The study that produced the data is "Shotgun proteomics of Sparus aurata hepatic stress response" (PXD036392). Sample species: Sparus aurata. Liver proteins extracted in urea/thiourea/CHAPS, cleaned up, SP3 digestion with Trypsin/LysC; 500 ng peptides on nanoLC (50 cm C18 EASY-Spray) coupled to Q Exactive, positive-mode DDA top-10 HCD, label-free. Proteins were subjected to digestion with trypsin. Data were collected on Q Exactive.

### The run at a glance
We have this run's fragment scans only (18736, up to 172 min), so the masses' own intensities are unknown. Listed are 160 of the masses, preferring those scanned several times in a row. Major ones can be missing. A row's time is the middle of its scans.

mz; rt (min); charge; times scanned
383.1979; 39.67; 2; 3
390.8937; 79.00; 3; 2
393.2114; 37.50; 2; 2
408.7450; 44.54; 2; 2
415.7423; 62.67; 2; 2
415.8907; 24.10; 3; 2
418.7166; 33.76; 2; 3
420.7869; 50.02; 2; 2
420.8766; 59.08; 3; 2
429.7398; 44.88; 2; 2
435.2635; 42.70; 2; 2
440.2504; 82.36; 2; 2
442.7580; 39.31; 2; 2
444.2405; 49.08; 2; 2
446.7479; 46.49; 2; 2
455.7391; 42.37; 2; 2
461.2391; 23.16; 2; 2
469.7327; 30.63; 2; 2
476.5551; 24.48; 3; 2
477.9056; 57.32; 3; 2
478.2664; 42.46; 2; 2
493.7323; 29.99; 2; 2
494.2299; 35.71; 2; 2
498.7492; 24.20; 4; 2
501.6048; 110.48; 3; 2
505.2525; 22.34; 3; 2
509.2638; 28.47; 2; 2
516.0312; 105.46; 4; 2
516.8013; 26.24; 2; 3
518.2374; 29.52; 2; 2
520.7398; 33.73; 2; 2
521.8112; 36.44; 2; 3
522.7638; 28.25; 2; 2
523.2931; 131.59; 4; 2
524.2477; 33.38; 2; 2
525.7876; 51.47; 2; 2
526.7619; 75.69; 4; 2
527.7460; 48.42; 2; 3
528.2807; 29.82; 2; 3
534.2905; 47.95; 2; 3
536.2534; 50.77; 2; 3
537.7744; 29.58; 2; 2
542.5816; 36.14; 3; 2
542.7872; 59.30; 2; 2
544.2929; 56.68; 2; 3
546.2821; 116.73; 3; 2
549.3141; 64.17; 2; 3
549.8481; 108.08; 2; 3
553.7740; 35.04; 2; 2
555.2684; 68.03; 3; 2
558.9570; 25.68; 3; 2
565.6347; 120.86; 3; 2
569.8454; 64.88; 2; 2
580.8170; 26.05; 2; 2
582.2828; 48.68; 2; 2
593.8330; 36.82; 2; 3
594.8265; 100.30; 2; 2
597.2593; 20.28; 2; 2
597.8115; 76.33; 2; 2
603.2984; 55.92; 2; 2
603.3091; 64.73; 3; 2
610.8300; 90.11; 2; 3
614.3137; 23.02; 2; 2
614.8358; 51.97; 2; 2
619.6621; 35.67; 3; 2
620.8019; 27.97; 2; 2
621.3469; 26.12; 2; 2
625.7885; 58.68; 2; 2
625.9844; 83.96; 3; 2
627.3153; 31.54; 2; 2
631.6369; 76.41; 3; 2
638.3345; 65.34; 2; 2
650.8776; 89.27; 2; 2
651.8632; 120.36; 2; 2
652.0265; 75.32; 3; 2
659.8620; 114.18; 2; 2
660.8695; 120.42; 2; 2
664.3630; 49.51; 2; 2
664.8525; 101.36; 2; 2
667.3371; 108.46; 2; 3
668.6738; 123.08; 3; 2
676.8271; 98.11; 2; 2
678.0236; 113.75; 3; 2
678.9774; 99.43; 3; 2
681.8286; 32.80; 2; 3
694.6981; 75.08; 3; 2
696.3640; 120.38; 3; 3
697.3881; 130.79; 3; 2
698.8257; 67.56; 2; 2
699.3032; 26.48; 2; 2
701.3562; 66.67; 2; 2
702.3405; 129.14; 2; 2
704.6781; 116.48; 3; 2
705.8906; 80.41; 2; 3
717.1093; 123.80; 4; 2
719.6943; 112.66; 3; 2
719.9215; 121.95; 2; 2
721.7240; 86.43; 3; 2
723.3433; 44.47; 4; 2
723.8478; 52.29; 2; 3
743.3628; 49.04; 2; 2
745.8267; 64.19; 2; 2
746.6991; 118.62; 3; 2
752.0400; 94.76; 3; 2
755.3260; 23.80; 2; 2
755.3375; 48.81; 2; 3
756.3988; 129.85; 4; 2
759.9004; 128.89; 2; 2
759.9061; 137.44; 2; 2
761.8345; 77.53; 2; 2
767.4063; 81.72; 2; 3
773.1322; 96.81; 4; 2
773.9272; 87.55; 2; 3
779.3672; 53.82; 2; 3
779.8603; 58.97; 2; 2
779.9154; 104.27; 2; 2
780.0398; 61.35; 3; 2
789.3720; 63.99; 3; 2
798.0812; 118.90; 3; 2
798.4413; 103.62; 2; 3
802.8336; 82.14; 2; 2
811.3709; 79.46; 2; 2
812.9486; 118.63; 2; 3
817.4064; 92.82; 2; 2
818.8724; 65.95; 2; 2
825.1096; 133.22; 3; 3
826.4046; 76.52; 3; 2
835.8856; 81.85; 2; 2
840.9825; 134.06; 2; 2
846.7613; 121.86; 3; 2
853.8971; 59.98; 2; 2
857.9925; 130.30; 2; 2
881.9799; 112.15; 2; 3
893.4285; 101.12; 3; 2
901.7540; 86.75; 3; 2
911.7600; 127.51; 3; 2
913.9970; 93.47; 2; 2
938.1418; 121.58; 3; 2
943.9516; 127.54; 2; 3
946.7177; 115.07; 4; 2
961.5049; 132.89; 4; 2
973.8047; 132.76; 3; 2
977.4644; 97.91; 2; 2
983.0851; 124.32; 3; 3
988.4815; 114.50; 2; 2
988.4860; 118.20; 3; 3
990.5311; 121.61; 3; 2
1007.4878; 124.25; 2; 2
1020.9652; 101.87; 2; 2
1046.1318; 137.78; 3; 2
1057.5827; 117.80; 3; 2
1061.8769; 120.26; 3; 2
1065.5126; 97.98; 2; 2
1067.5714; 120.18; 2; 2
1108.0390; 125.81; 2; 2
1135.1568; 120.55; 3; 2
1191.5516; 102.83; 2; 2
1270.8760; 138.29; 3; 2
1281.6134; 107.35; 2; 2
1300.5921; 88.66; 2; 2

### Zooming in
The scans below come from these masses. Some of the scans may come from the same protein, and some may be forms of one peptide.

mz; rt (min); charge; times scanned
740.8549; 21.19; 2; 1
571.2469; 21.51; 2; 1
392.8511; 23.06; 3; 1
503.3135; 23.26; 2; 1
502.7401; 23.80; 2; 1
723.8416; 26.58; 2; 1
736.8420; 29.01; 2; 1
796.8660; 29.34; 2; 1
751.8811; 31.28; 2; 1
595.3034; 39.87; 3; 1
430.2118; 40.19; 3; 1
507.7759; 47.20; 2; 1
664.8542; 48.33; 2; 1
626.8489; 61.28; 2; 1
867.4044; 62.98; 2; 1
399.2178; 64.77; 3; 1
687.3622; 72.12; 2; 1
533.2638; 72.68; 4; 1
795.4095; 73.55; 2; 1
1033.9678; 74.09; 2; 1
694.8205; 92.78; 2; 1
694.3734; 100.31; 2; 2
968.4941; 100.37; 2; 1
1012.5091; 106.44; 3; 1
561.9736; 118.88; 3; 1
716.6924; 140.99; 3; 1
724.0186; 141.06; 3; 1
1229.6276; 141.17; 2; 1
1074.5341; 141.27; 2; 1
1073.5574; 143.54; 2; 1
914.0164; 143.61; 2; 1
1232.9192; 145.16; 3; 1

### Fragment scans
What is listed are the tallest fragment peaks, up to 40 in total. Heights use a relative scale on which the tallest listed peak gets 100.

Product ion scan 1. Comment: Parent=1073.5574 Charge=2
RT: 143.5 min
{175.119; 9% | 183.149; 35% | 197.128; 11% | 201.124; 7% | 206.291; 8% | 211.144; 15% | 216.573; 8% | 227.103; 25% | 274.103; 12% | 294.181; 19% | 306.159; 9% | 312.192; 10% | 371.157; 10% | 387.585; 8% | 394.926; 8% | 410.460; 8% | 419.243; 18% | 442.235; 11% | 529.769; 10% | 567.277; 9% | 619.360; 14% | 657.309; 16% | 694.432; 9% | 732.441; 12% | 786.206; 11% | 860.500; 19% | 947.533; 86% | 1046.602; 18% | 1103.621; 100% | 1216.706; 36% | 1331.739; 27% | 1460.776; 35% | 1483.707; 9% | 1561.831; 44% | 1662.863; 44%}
Assigned peaks: 175.119 y1 | 306.159 y2 | 419.243 y3 | 619.360 y5 | 732.441 y6 | 860.500 y8 | 947.533 y9 | 1046.602 y10 | 1103.621 y11 | 1216.706 y12 | 1331.739 y13 | 1460.776 y14 | 1561.831 y15 | 1662.863 y16 | 274.103 b3 | 371.157 b4 | 567.277 b6-H2O | 183.149 int PI-CO | 201.124 int TV | 211.144 int PI | 227.103 int EP | 294.181 int PIT-H2O | 312.192 int PIT | 657.309 int PITTED
Matches:
1) SGEPITTEDLGVSGALTVLMR (0.99)
Protein: C-1-tetrahydrofolate synthase, cytoplasmic (MTHFD1, A0A671XDP2)

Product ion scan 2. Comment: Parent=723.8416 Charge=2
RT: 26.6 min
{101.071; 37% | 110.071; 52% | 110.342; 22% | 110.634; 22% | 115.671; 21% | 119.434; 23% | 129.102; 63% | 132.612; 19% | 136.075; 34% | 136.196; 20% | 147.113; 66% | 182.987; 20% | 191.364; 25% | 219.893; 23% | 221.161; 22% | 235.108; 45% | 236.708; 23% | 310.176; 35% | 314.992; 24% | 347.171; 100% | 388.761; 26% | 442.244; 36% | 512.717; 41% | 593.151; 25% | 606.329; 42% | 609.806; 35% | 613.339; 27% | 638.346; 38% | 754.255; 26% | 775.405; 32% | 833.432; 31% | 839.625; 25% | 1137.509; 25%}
Assigned peaks: 147.113 y1 | 310.176 y2 | 638.346 y6 | 775.405 y7 | 512.717 b10 2+ | 1137.509 b11 | 129.102 y1-H2O | 235.108 a2 | 110.071 imm H | 136.075 imm Y
Matches:
1) DFNTHGHSGALYK (0.90)
Protein: C-type lectin domain family 4 member M-like (LOC115566268, A0A671U6R0)

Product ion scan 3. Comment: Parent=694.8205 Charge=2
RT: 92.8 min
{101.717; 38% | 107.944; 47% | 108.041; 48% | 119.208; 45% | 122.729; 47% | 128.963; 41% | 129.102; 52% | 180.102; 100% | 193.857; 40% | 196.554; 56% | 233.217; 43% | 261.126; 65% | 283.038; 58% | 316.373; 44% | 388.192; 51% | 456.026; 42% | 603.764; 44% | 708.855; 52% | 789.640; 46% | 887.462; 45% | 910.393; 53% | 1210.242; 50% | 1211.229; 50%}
Assigned peaks: 910.393 y9 | 261.126 b2 | 129.102 y1-H2O
Matches:
1) LM[Oxidation]AFDFGAAGNMK (0.60)
Protein: Lipase (LIPA, A0A671XFV7), if the peptide is right

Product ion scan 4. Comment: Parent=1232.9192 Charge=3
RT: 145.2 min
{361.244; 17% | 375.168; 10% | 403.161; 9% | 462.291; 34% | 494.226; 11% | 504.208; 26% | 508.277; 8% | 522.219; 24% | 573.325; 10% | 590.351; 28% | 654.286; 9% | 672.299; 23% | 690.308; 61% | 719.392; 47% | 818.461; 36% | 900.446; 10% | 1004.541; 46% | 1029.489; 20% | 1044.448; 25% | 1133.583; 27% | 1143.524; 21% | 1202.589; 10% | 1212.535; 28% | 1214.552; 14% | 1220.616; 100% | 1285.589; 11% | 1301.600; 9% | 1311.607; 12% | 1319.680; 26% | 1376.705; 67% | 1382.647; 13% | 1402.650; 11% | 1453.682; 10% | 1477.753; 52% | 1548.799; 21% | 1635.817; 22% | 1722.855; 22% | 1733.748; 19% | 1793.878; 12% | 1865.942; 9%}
Assigned peaks: 361.244 y3 | 462.291 y4 | 590.351 y5 | 719.392 y6 | 818.461 y7 | 1004.541 y8 | 1133.583 y9 | 1220.616 y10 | 1319.680 y11 | 1376.705 y12 | 1477.753 y13 | 1548.799 y14 | 1635.817 y15 | 1722.855 y16 | 1793.878 y17 | 522.219 b5 | 690.308 b7 | 900.446 b9 | 1029.489 b10 | 1143.524 b12 | 1301.600 b14 | 1402.650 b15 | 1733.748 b18 | 573.325 y5-NH3 | 375.168 b4-H2O | 504.208 b5-H2O | 672.299 b7-H2O | 494.226 a5 | 403.161 int SEW | 508.277 int PAPLE
Matches:
1) GTSFEPAPLEGGSATSEDVAASSATGVSEWVEQTLTK (0.99)
Protein: Electron transfer flavoprotein subunit alpha, mitochondrial (ETFA, A0A671XRW6)

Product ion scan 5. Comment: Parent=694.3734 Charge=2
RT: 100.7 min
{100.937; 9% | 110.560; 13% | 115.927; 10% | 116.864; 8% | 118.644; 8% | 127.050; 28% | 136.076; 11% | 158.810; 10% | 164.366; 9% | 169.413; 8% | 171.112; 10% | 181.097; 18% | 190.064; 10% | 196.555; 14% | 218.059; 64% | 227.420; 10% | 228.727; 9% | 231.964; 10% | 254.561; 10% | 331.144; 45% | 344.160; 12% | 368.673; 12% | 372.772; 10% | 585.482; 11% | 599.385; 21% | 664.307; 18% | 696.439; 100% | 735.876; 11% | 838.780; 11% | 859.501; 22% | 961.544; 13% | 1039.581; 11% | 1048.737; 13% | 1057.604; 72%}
Assigned peaks: 599.385 y5 | 696.439 y6 | 859.501 y7 | 1057.604 y9 | 218.059 b2 | 331.144 b3 | 190.064 a2 | 171.112 int GL | 136.076 imm Y
Matches:
1) C[Carbamidomethyl]GLPTYPPILTR (0.90)
Protein: pancreatic elastase II (LOC115584397, A0A671X997)

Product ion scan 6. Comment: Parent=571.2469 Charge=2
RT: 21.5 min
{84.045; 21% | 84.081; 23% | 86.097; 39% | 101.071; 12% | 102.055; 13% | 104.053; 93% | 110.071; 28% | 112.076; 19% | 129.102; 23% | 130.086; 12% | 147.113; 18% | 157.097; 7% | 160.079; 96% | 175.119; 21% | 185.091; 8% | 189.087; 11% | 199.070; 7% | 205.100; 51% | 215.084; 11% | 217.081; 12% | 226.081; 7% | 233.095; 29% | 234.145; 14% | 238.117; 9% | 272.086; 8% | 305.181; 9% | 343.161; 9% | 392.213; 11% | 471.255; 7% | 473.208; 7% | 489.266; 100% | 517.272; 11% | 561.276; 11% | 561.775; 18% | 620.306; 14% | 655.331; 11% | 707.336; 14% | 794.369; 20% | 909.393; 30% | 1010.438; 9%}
Assigned peaks: 147.113 y1 | 234.145 y2 | 305.181 y3 | 392.213 y4 | 489.266 y5 | 620.306 y6 | 707.336 y7 | 794.369 y8 | 909.393 y9 | 1010.438 y10 | 233.095 b2 | 129.102 y1-H2O | 130.086 y1-NH3 | 471.255 y5-H2O | 215.084 b2-H2O | 205.100 a2 | 157.097 int PS-CO | 185.091 int PS | 189.087 int TD-CO | 199.070 int TD-H2O | 217.081 int TD | 343.161 int PSAS | 84.081 imm K-NH3 | 104.053 imm M
Matches:
1) MTDSSMPSASK (0.99)
Protein: Myosin, heavy chain 11a, smooth muscle (MYH11, A0A671WGG3)

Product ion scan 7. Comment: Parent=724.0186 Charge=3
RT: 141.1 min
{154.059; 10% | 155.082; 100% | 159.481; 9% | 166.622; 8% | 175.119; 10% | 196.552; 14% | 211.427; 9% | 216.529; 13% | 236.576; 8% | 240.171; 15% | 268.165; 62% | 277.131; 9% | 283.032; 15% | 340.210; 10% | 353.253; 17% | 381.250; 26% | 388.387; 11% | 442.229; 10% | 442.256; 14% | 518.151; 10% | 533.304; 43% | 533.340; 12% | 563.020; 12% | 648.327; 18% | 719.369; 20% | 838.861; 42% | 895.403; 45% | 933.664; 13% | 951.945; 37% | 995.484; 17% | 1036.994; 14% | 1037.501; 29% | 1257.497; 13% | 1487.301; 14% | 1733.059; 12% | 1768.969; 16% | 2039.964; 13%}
Assigned peaks: 175.119 y1 | 533.304 y5 | 648.327 y6 | 719.369 y7 | 995.484 y9 | 838.861 y15 2+ | 895.403 y16 2+ | 951.945 y17 2+ | 1036.994 y19 2+ | 155.082 b2 | 268.165 b3 | 381.250 b4 | 533.340 b6-H2O | 240.171 a3 | 353.253 a4 | 1037.501 y19 2+ iso1
Matches:
1) PGILLGDEFPNFEADTTVGR plus a sodium ion in place of a proton (+21.982 Da), site not determined (0.90)
Protein: Peroxiredoxin-6 (prdx6, A0A671V7L5)

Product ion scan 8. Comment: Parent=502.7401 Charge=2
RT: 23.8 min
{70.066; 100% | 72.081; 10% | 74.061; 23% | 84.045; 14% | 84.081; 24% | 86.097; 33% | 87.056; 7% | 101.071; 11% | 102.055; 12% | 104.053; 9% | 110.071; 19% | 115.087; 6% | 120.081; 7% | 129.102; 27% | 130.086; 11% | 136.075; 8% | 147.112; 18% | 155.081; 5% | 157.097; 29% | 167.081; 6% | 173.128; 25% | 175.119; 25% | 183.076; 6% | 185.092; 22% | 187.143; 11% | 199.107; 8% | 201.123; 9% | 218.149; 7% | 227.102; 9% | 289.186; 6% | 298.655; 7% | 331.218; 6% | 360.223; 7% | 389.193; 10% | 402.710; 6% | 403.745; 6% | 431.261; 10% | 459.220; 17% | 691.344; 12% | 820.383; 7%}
Assigned peaks: 147.112 y1 | 218.149 y2 | 289.186 y3 | 360.223 y4 | 431.261 y5 | 691.344 y7 | 820.383 y8 | 459.220 y9 2+ | 185.092 b2 | 129.102 y1-H2O | 130.086 y1-NH3 | 201.123 y2-NH3 | 167.081 b2-H2O | 157.097 a2 | 199.107 int PE-CO | 227.102 int PE | 70.066 imm P | 84.045 imm E-H2O | 84.081 imm K-NH3 | 102.055 imm E | 104.053 imm M
Matches:
1) SPEEMAAAAK (0.99)
Protein: NADH dehydrogenase [ubiquinone] 1 beta subcomplex subunit 8, mitochondrial (NDUFB8, A0A671XY52)

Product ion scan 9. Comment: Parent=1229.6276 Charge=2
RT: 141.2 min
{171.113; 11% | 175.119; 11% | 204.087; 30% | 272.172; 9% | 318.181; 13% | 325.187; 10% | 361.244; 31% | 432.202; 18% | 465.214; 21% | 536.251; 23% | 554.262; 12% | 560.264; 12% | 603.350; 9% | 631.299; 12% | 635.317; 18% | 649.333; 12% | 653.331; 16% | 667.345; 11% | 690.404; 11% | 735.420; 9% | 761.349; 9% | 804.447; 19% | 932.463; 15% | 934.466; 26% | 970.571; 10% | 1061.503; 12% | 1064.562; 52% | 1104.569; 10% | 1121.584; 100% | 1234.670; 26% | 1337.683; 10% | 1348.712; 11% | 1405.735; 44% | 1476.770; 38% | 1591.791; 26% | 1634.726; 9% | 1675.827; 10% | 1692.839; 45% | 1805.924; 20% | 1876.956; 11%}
Assigned peaks: 361.244 y3 | 690.404 y6 | 804.447 y7 | 1064.562 y9 | 1121.584 y10 | 1234.670 y11 | 1348.712 y12 | 1405.735 y13 | 1476.770 y14 | 1591.791 y15 | 1692.839 y16 | 1805.924 y17 | 1876.956 y18 | 171.113 b2 | 318.181 b3 | 653.331 b6 | 1337.683 b13 | 1675.827 y16-NH3 | 635.317 b6-H2O
Matches:
1) VAFYTALTDAGNLGPYNTDITLK (0.99)
Protein: a variant or close relative of C1q domain-containing protein (A0A671X089)

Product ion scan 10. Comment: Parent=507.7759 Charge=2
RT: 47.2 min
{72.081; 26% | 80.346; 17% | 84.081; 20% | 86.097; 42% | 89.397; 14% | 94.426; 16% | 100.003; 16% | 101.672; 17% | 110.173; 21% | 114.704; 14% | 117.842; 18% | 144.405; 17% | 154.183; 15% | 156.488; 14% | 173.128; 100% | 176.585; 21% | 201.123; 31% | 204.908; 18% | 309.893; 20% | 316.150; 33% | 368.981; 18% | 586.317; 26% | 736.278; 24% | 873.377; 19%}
Assigned peaks: 586.317 y6 | 201.123 b2 | 316.150 b3 | 173.128 a2 | 72.081 imm V | 84.081 imm K-NH3 | 86.097 imm L/I
Matches:
1) TVDLPGEVGK (0.90)
Protein: C-1-tetrahydrofolate synthase, cytoplasmic (MTHFD1, A0A671XDP2)

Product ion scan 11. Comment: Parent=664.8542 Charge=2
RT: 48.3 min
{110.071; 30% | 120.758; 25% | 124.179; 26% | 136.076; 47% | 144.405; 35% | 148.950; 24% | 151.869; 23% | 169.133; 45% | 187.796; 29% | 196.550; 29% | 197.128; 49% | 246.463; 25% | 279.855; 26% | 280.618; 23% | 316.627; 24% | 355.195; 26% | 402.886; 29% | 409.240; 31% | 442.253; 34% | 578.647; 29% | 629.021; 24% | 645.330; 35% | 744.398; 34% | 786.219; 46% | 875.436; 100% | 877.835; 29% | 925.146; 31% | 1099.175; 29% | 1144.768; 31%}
Assigned peaks: 645.330 y6 | 744.398 y7 | 875.436 y8 | 355.195 b4
Matches:
1) VASPVMVSNPATR (0.90)
Protein: Host cell factor 1 (hcfc1a, A0A671W5X0)

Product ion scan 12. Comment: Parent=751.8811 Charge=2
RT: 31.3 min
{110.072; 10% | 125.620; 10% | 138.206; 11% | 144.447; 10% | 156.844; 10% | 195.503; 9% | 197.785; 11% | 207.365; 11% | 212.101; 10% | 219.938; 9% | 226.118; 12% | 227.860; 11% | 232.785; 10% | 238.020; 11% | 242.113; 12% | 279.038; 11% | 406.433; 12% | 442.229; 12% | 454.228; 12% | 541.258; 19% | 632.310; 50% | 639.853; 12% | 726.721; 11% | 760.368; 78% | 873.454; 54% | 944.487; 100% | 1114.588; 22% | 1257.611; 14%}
Assigned peaks: 632.310 y6 | 760.368 y7 | 873.454 y8 | 944.487 y9 | 1114.588 y11 | 242.113 b3-H2O | 541.258 b6-H2O
Matches:
1) ASTEGIAIQGQQGSR (0.90)
Protein: Nucleoporin 205 (NUP205, A0A671U7X7)

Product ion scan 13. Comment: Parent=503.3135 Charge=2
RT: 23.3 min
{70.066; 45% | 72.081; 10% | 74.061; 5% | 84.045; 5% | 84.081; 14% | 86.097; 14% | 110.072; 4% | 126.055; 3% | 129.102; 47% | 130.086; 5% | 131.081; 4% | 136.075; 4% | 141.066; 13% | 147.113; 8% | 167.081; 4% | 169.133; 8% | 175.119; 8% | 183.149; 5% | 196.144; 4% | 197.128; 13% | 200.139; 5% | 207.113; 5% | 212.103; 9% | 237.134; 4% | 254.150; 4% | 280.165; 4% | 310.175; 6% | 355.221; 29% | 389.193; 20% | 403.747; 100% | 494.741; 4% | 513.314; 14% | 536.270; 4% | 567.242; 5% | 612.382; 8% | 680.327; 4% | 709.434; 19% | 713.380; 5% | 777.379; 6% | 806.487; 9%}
Assigned peaks: 175.119 y1 | 513.314 y5 | 612.382 y6 | 709.434 y7 | 355.221 y7 2+ | 806.487 y8 | 403.747 y8 2+ | 200.139 b2 | 280.165 b3-NH3 | 169.133 int PV-CO | 197.128 int PV | 254.150 int PVG | 70.066 imm P | 72.081 imm V | 84.081 imm K-NH3 | 86.097 imm L/I
Matches:
1) AKPPVGPALR (0.99)
Protein: Carboxylesterase type B domain-containing protein (A0A671U713)

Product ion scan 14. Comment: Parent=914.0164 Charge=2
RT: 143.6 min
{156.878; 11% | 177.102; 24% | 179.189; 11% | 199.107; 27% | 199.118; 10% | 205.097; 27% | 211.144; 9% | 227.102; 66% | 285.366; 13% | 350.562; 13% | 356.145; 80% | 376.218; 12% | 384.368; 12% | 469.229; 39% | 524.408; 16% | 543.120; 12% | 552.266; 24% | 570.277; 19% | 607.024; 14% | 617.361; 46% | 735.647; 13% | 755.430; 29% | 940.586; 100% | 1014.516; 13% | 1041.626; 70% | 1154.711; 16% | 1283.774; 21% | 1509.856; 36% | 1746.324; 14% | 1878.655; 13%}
Assigned peaks: 376.218 y3 | 617.361 y5 | 940.586 y8 | 1041.626 y9 | 1154.711 y10 | 1509.856 y13 | 755.430 y13 2+ | 205.097 b2 | 177.102 a2 | 199.107 int TP | 211.144 int LP | 227.102 int PE | 356.145 int PEE | 469.229 int LPEE | 570.277 int PEELT
Matches:
1) GFLPEELTPLILQTQK (0.99)
Protein: Electron transfer flavoprotein subunit alpha, mitochondrial (ETFA, A0A671XRW6)

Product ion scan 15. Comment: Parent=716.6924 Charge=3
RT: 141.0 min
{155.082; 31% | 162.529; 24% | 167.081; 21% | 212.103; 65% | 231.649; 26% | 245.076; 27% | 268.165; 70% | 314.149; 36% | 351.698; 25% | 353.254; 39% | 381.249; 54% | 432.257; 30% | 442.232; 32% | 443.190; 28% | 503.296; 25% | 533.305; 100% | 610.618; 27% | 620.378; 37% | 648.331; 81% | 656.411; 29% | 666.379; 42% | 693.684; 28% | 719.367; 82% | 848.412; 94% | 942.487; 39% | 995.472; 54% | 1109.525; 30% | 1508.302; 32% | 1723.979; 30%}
Relative to scan 7, the neutral mass is about 21.98 Da lighter. Shared peaks include scan 7's b2, b3, b4, y5, y6, y7 and y9.
Assigned peaks: 432.257 y4 | 533.305 y5 | 648.331 y6 | 719.367 y7 | 848.412 y8 | 995.472 y9 | 1109.525 y10 | 155.082 b2 | 268.165 b3 | 381.249 b4 | 666.379 b7 | 942.487 b9 | 353.254 a4 | 212.103 int PN | 245.076 int DE
Matches:
1) PGILLGDEFPNFEADTTVGR (0.99)
Protein: Peroxiredoxin-6 (prdx6, A0A671V7L5)

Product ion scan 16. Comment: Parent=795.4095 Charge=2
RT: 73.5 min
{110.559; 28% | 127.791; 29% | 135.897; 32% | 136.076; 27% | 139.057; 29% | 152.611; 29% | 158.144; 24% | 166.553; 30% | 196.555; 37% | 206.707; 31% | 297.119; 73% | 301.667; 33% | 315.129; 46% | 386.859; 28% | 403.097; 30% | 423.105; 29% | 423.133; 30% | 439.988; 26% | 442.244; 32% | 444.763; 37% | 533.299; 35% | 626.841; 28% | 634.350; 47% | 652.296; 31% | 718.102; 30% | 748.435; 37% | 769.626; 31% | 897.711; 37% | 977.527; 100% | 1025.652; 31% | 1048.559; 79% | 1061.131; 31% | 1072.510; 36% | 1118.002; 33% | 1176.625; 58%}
Assigned peaks: 533.299 y5 | 634.350 y6 | 977.527 y9 | 1048.559 y10 | 1176.625 y11 | 315.129 b3 | 297.119 b3-H2O
Matches:
1) ENAVQATELTSLGTR (0.90)
Protein: C1q domain-containing protein (A0A671X089)

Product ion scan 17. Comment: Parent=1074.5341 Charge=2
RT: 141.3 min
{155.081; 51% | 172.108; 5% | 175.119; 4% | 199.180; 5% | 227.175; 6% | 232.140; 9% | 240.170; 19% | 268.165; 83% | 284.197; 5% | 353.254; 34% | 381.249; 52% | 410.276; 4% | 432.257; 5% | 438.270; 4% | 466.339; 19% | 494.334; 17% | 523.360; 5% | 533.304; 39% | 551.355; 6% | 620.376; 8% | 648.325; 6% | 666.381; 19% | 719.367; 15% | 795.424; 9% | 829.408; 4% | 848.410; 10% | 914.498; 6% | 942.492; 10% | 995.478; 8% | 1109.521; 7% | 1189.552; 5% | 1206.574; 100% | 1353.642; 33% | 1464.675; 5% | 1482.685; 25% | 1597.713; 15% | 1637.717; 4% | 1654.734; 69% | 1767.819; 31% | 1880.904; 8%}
The same neutral mass as scan 15, in a different charge state and at about the same time. Shared peaks include scan 15's b9, y4, y5, y6, y7, y8, y9 and y10.
Assigned peaks: 175.119 y1 | 232.140 y2 | 432.257 y4 | 533.304 y5 | 648.325 y6 | 719.367 y7 | 848.410 y8 | 995.478 y9 | 1109.521 y10 | 1206.574 y11 | 1353.642 y12 | 1482.685 y13 | 1597.713 y14 | 1654.734 y15 | 1767.819 y16 | 1880.904 y17 | 155.081 b2 | 268.165 b3 | 381.249 b4 | 494.334 b5 | 551.355 b6 | 666.381 b7 | 795.424 b8 | 942.492 b9 | 1189.552 y11-NH3 | 1464.675 y13-H2O | 1637.717 y15-NH3 | 240.170 a3 | 353.254 a4 | 466.339 a5 | 523.360 a6 | 914.498 a9 | 199.180 int IL-CO | 227.175 int IL | 284.197 int GIL
Matches:
1) PGILLGDEFPNFEADTTVGR (0.99)
Protein: Peroxiredoxin-6 (prdx6, A0A671V7L5)

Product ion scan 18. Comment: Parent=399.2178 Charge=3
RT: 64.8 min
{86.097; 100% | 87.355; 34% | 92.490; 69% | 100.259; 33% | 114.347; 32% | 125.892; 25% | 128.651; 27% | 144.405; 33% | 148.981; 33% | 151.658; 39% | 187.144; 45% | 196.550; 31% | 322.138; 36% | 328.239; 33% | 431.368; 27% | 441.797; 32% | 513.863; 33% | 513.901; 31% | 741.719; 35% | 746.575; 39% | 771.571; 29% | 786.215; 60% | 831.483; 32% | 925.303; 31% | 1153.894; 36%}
Assigned peaks: 187.144 y3 2+ | 322.138 b3 | 86.097 imm L/I
Matches:
1) SFSIC[Carbamidomethyl]LDLLK (0.60)
Protein: Uncharacterized protein (LOC115593564, A0A671Y3V2), if the peptide is right

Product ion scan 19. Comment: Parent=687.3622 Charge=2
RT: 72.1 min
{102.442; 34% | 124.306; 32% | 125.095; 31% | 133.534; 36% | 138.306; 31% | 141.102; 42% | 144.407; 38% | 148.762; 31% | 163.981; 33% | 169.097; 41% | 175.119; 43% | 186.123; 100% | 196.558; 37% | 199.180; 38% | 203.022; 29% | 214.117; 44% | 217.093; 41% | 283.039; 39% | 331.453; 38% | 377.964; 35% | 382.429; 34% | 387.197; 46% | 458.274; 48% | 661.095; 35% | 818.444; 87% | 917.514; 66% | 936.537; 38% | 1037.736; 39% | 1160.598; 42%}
Assigned peaks: 175.119 y1 | 458.274 y4 | 818.444 y7 | 917.514 y8 | 1160.598 y10 | 214.117 b2 | 186.123 a2
Matches:
1) NVNEVNFVSPVR (0.90)
Protein: Dipeptidyl peptidase 1 (CTSC, A0A671UTY8)

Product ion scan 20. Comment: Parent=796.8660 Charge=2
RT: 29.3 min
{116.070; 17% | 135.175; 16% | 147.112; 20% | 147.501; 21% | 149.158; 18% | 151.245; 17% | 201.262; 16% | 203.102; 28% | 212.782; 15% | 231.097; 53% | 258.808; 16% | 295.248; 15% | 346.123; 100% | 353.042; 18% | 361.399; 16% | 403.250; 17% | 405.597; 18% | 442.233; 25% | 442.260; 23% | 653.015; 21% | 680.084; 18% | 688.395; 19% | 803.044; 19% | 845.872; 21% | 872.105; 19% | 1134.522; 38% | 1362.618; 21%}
Assigned peaks: 147.112 y1 | 688.395 y6 | 1134.522 y10 | 231.097 b2 | 346.123 b3 | 203.102 a2
Matches:
1) TEDLSDEDKLDNAK (0.90)
Protein: Plastin-3 (LOC115568982, A0A671WPF7)

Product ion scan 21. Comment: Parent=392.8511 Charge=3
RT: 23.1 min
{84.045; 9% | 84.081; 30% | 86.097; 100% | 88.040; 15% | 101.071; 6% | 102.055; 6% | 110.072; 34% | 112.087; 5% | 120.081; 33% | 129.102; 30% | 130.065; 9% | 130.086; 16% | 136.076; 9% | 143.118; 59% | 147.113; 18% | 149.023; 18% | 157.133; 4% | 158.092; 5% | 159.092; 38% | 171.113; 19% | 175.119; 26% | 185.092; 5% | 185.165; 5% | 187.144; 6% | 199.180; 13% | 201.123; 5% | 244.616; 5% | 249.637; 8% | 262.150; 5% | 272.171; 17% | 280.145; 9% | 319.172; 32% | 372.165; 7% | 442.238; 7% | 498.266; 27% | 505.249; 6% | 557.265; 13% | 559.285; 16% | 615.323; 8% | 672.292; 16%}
Assigned peaks: 175.119 y1 | 262.150 y2 | 319.172 y3 | 505.249 y4 | 442.238 b4 | 557.265 b5 | 672.292 b6 | 158.092 y1-NH3 | 244.616 y4-NH3 2+ | 120.081 b2-NH3 2+ | 88.040 imm D | 112.087 imm R-NH3 | 159.092 imm W
Matches:
1) RVADDDWGSR (0.99)
Protein: Eukaryotic translation initiation factor 3 subunit A (EIF3A, A0A671XTV4)

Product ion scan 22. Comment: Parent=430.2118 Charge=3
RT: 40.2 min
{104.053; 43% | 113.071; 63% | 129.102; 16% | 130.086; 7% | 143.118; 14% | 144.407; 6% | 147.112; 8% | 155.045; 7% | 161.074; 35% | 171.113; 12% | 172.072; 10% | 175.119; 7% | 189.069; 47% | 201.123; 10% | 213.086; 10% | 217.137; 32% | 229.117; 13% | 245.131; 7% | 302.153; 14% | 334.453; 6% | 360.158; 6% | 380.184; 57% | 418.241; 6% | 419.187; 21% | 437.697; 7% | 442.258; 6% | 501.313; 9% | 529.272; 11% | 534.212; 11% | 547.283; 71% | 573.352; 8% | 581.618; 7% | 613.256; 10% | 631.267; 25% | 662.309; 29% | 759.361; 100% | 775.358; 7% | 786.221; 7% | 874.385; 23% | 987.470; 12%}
Assigned peaks: 147.112 y1 | 418.241 y3 | 547.283 y4 | 662.309 y5 | 759.361 y6 | 380.184 y6 2+ | 874.385 y7 | 437.697 y7 2+ | 987.470 y8 | 171.113 b2 | 302.153 b3 | 129.102 y1-H2O | 130.086 y1-NH3 | 529.272 y4-H2O | 143.118 a2 | 161.074 int GM-CO | 189.069 int GM | 201.123 int LD-CO | 213.086 int DP | 217.137 int ML-CO | 229.117 int LD | 245.131 int ML | 360.158 int MLD | 613.256 int PDERD | 104.053 imm M
Matches:
1) LGMLDPDERDK (0.99)
Protein: Peroxiredoxin-6 (prdx6, A0A671V7L5)

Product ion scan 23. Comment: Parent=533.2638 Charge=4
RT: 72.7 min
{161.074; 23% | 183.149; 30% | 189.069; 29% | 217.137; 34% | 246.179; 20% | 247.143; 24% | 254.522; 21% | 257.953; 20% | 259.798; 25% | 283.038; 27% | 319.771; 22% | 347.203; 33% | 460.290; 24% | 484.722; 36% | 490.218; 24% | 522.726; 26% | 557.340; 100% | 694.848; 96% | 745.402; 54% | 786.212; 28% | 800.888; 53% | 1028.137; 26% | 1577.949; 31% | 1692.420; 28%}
Assigned peaks: 347.203 y3 | 460.290 y4 | 557.340 y5 | 745.402 y7 | 694.848 y12 2+ | 800.888 y14 2+ | 161.074 int GM-CO | 189.069 int GM
Matches:
1) LGMLDPDERDKDGMPLTAR (0.90)
Protein: Peroxiredoxin-6 (prdx6, A0A671V7L5)

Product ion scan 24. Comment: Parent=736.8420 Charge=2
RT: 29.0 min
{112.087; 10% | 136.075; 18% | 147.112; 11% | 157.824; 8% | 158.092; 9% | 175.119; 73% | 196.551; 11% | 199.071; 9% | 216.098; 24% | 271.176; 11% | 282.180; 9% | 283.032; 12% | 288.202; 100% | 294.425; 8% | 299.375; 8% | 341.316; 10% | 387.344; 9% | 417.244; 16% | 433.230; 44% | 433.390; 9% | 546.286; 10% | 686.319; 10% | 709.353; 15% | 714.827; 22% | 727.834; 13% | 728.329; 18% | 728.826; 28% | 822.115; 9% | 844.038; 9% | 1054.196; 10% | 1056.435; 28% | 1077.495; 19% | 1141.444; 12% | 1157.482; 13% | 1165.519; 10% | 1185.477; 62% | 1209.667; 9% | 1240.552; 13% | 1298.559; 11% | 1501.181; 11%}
Assigned peaks: 175.119 y1 | 288.202 y2 | 417.244 y3 | 546.286 y4 | 709.353 y5 | 433.230 y6 2+ | 686.319 y10 2+ | 216.098 b2 | 1056.435 b8 | 1185.477 b9 | 1298.559 b10 | 158.092 y1-NH3 | 271.176 y2-NH3 | 1077.495 y8-NH3 | 1240.552 y9-NH3 | 199.071 b2-NH3 | 1157.482 a9 | 727.834 precursor-H2O 2+ | 728.329 precursor-NH3 2+ | 112.087 imm R-NH3 | 136.075 imm Y | 728.826 precursor-NH3 2+ iso1
Matches:
1) TNYNDRYEEIR (0.99)
Protein: 60S ribosomal protein L7a (RPL7A, A0A671W8S7)

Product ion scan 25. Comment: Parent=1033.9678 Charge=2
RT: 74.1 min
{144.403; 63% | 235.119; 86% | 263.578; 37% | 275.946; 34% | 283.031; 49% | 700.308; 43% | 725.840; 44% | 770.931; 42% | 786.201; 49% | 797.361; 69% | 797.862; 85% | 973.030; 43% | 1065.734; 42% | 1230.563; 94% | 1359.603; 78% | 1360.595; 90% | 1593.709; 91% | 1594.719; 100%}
Assigned peaks: 700.308 y6 | 1230.563 y11 | 1359.603 y12 | 1593.709 y14 | 797.361 y14 2+ | 797.862 y14 2+ iso1 | 1360.595 y12 iso1 | 1594.719 y14 iso1
Matches:
1) SGTVEPHEMSQAISSMGYR (0.60)
Protein: Grancalcin (GCA, A0A671YC44), if the peptide is right

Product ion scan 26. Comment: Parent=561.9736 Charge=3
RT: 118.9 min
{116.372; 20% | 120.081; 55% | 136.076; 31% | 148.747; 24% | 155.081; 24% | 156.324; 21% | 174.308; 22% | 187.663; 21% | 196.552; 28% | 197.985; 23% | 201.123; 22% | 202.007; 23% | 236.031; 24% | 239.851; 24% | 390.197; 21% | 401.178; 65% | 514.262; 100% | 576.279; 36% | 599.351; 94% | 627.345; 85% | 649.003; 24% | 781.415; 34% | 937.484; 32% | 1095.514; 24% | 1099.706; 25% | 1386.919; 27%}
Assigned peaks: 390.197 y3 | 576.279 y4 | 401.178 b3 | 514.262 b4 | 627.345 b5 | 781.415 b7 | 599.351 a5
Matches:
1) RDELIPGLTLWDQK (0.90)
Protein: B30.2/SPRY domain-containing protein (LOC115570826, A0A671Y2W6)

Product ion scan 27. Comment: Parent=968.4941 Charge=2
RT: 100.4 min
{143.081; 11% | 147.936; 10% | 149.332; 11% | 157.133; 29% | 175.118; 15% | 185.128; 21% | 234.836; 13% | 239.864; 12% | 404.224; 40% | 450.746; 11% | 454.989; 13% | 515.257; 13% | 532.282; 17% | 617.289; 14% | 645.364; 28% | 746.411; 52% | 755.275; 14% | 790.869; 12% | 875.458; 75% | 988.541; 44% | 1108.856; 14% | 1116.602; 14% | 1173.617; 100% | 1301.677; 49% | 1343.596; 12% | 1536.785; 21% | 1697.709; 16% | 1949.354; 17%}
Assigned peaks: 175.118 y1 | 404.224 y3 | 532.282 y4 | 645.364 y5 | 746.411 y6 | 875.458 y7 | 988.541 y8 | 1116.602 y9 | 1173.617 y10 | 1301.677 y11 | 185.128 b2 | 515.257 y4-NH3 | 617.289 b6-H2O | 157.133 a2
Matches:
1) ALTDSFQGQIETLQTQR (0.99)
Protein: C-type lectin domain family 4 member M-like (LOC115566268, A0A671U6R0)

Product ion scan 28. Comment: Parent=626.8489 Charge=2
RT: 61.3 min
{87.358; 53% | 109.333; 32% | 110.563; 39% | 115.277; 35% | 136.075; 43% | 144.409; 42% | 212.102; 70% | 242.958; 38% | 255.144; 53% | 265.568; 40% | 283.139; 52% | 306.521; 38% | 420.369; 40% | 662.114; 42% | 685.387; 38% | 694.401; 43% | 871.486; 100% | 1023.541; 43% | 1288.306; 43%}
Assigned peaks: 871.486 y8 | 212.102 b3 | 283.139 b4 | 255.144 a4
Matches:
1) GGPAVPLTNADLK (0.90)
Protein: Uncharacterized LOC115589785 (LOC115589785, A0A671TPH1)

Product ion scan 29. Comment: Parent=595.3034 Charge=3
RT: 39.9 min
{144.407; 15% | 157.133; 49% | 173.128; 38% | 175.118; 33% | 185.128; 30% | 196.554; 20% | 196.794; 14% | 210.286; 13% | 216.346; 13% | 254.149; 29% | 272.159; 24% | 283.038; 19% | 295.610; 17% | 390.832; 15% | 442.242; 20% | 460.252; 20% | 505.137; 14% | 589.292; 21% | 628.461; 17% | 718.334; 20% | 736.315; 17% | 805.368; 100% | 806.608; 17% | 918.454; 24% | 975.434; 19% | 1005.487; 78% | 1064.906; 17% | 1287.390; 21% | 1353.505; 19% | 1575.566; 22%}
Assigned peaks: nothing assigned
Matches: unassigned

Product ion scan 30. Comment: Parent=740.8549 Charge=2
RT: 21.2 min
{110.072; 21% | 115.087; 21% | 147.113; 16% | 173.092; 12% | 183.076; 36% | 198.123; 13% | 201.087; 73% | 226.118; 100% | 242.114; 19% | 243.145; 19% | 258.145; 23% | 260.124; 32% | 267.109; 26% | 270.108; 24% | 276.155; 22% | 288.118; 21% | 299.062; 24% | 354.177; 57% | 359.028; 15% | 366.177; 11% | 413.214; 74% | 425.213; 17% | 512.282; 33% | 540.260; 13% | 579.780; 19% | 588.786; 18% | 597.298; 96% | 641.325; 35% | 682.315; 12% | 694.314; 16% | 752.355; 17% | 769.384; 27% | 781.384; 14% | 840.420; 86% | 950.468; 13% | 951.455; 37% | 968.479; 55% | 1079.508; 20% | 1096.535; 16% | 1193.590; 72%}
Assigned peaks: 147.113 y1 | 276.155 y2 | 413.214 y3 | 512.282 y4 | 641.325 y5 | 769.384 y6 | 840.420 y7 | 968.479 y8 | 1096.535 y9 | 1193.590 y10 | 597.298 y10 2+ | 201.087 b2 | 288.118 b3 | 258.145 y2-H2O | 752.355 y6-NH3 | 950.468 y8-H2O | 951.455 y8-NH3 | 1079.508 y9-NH3 | 540.260 y9-NH3 2+ | 588.786 y10-NH3 2+ | 183.076 b2-H2O | 270.108 b3-H2O | 694.314 b7-H2O | 173.092 a2 | 260.124 a3 | 198.123 int PQ-CO | 226.118 int PQ | 267.109 int HE | 354.177 int PQQ | 366.177 int EVH | 425.213 int PQQA | 682.315 int PQQAQE | 110.072 imm H
Matches:
1) [Formyl]-TASPQQAQEVHEK (0.90)
Protein: Triosephosphate isomerase (TPI1, A0A671Y7U2)

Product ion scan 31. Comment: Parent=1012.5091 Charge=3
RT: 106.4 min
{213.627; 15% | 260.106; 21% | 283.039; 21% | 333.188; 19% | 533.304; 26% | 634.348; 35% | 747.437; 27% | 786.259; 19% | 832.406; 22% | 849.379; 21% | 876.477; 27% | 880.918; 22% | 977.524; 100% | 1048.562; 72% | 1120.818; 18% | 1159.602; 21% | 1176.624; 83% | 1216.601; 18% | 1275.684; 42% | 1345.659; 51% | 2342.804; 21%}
Compared with scan 16, the neutral mass is about 1445.70 Da heavier. Recurring here: scan 16's y5, y6, y9, y10 and y11.
Assigned peaks: 333.188 y3 | 533.304 y5 | 634.348 y6 | 747.437 y7 | 876.477 y8 | 977.524 y9 | 1048.562 y10 | 1176.624 y11 | 1275.684 y12 | 1345.659 b12 | 880.918 b16 2+ | 1159.602 y11-NH3
Matches:
1) LSSSESRIDQLETENAVQATELTSLGTR (0.90)
Protein: C1q domain-containing protein (A0A671X089)

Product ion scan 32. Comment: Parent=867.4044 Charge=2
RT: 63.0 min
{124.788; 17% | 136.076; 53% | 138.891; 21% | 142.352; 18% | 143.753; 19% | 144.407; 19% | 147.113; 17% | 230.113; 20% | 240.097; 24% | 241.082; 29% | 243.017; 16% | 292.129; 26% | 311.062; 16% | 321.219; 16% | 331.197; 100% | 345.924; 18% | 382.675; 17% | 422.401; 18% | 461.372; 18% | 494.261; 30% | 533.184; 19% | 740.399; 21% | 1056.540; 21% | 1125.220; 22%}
Assigned peaks: 147.113 y1 | 331.197 y3 | 494.261 y4 | 740.399 y6 | 1056.540 y9 | 240.097 b2-H2O | 241.082 b2-NH3 | 533.184 b4-NH3 | 230.113 a2 | 292.129 int YQ | 136.076 imm Y
Matches:
1) QEEYQTSQVFYPSK (0.90)
Protein: Prolyl endopeptidase (LOC115579481, A0A671VTG7)

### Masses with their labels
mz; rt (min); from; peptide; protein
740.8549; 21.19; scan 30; [Formyl]-TASPQQAQEVHEK; TPI1
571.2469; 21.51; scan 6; MTDSSMPSASK; MYH11
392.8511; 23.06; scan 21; RVADDDWGSR; EIF3A
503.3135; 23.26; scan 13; AKPPVGPALR; Carboxylesterase type B domain-containing protein (A0A671U713)
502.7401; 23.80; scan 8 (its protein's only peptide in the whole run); SPEEMAAAAK; NDUFB8 (rests on one peptide)
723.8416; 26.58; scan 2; DFNTHGHSGALYK; C-type lectin domain family 4 member M-like (A0A671U6R0)
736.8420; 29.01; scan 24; TNYNDRYEEIR; RPL7A
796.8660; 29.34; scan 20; TEDLSDEDKLDNAK; Plastin-3 (A0A671WPF7)
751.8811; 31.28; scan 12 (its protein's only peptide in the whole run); ASTEGIAIQGQQGSR; NUP205 (rests on one peptide)
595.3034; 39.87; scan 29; unknown; -
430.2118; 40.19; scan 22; LGMLDPDERDK; prdx6
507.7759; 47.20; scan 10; TVDLPGEVGK; MTHFD1
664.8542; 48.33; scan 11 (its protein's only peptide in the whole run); VASPVMVSNPATR; hcfc1a (rests on one peptide)
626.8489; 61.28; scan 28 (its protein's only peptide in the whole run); GGPAVPLTNADLK; Uncharacterized LOC115589785 (A0A671TPH1) (rests on one peptide)
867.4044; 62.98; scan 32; QEEYQTSQVFYPSK; Prolyl endopeptidase (A0A671VTG7)
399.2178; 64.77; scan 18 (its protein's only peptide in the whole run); SFSIC[Carbamidomethyl]LDLLK (uncertain); Uncharacterized protein (A0A671Y3V2), if the peptide is right (rests on one peptide)
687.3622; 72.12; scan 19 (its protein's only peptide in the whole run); NVNEVNFVSPVR; CTSC (rests on one peptide)
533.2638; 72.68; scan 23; LGMLDPDERDKDGMPLTAR; prdx6
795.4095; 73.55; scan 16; ENAVQATELTSLGTR; C1q domain-containing protein (A0A671X089)
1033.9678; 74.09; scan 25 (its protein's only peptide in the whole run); SGTVEPHEMSQAISSMGYR (uncertain); GCA, if the peptide is right (rests on one peptide)
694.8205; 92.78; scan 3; LM[Oxidation]AFDFGAAGNMK (uncertain); LIPA, if the peptide is right
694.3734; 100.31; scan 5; C[Carbamidomethyl]GLPTYPPILTR; pancreatic elastase II (A0A671X997)
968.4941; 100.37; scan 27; ALTDSFQGQIETLQTQR; C-type lectin domain family 4 member M-like (A0A671U6R0)
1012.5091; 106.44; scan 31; LSSSESRIDQLETENAVQATELTSLGTR; C1q domain-containing protein (A0A671X089)
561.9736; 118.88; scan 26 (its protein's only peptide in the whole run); RDELIPGLTLWDQK; B30.2/SPRY domain-containing protein (A0A671Y2W6) (rests on one peptide)
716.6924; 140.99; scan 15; PGILLGDEFPNFEADTTVGR; prdx6
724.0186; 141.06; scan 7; PGILLGDEFPNFEADTTVGR + a sodium ion in place of a proton (+21.982 Da) (site open); prdx6
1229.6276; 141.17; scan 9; VAFYTALTDAGNLGPYNTDITLK; a variant or close relative of C1q domain-containing protein (A0A671X089)
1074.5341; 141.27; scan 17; PGILLGDEFPNFEADTTVGR; prdx6
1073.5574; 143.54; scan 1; SGEPITTEDLGVSGALTVLMR; MTHFD1
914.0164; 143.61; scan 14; GFLPEELTPLILQTQK; ETFA
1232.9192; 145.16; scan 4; GTSFEPAPLEGGSATSEDVAASSATGVSEWVEQTLTK; ETFA

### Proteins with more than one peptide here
- Scans 1 and 10: 2 peptides of C-1-tetrahydrofolate synthase, cytoplasmic (MTHFD1, A0A671XDP2). These scans cover residues 198-207 and 595-615 of its 934 residues.
- Scans 2 and 27: 2 peptides of C-type lectin domain family 4 member M-like (LOC115566268, A0A671U6R0). These scans cover residues 23-35 and 135-151 of its 311 residues.
- Scans 4 and 14: 2 peptides of Electron transfer flavoprotein subunit alpha, mitochondrial (ETFA, A0A671XRW6). These scans cover residues 146-161 and 230-266 of its 392 residues.
- Scans 7, 15, 17, 22 and 23: 3 peptides of Peroxiredoxin-6 (prdx6, A0A671V7L5). These scans cover residues 2-21 and 112-130 of its 229 residues.
- Scans 9, 16 and 31: 3 peptides of C1q domain-containing protein (A0A671X089) or of its close relatives.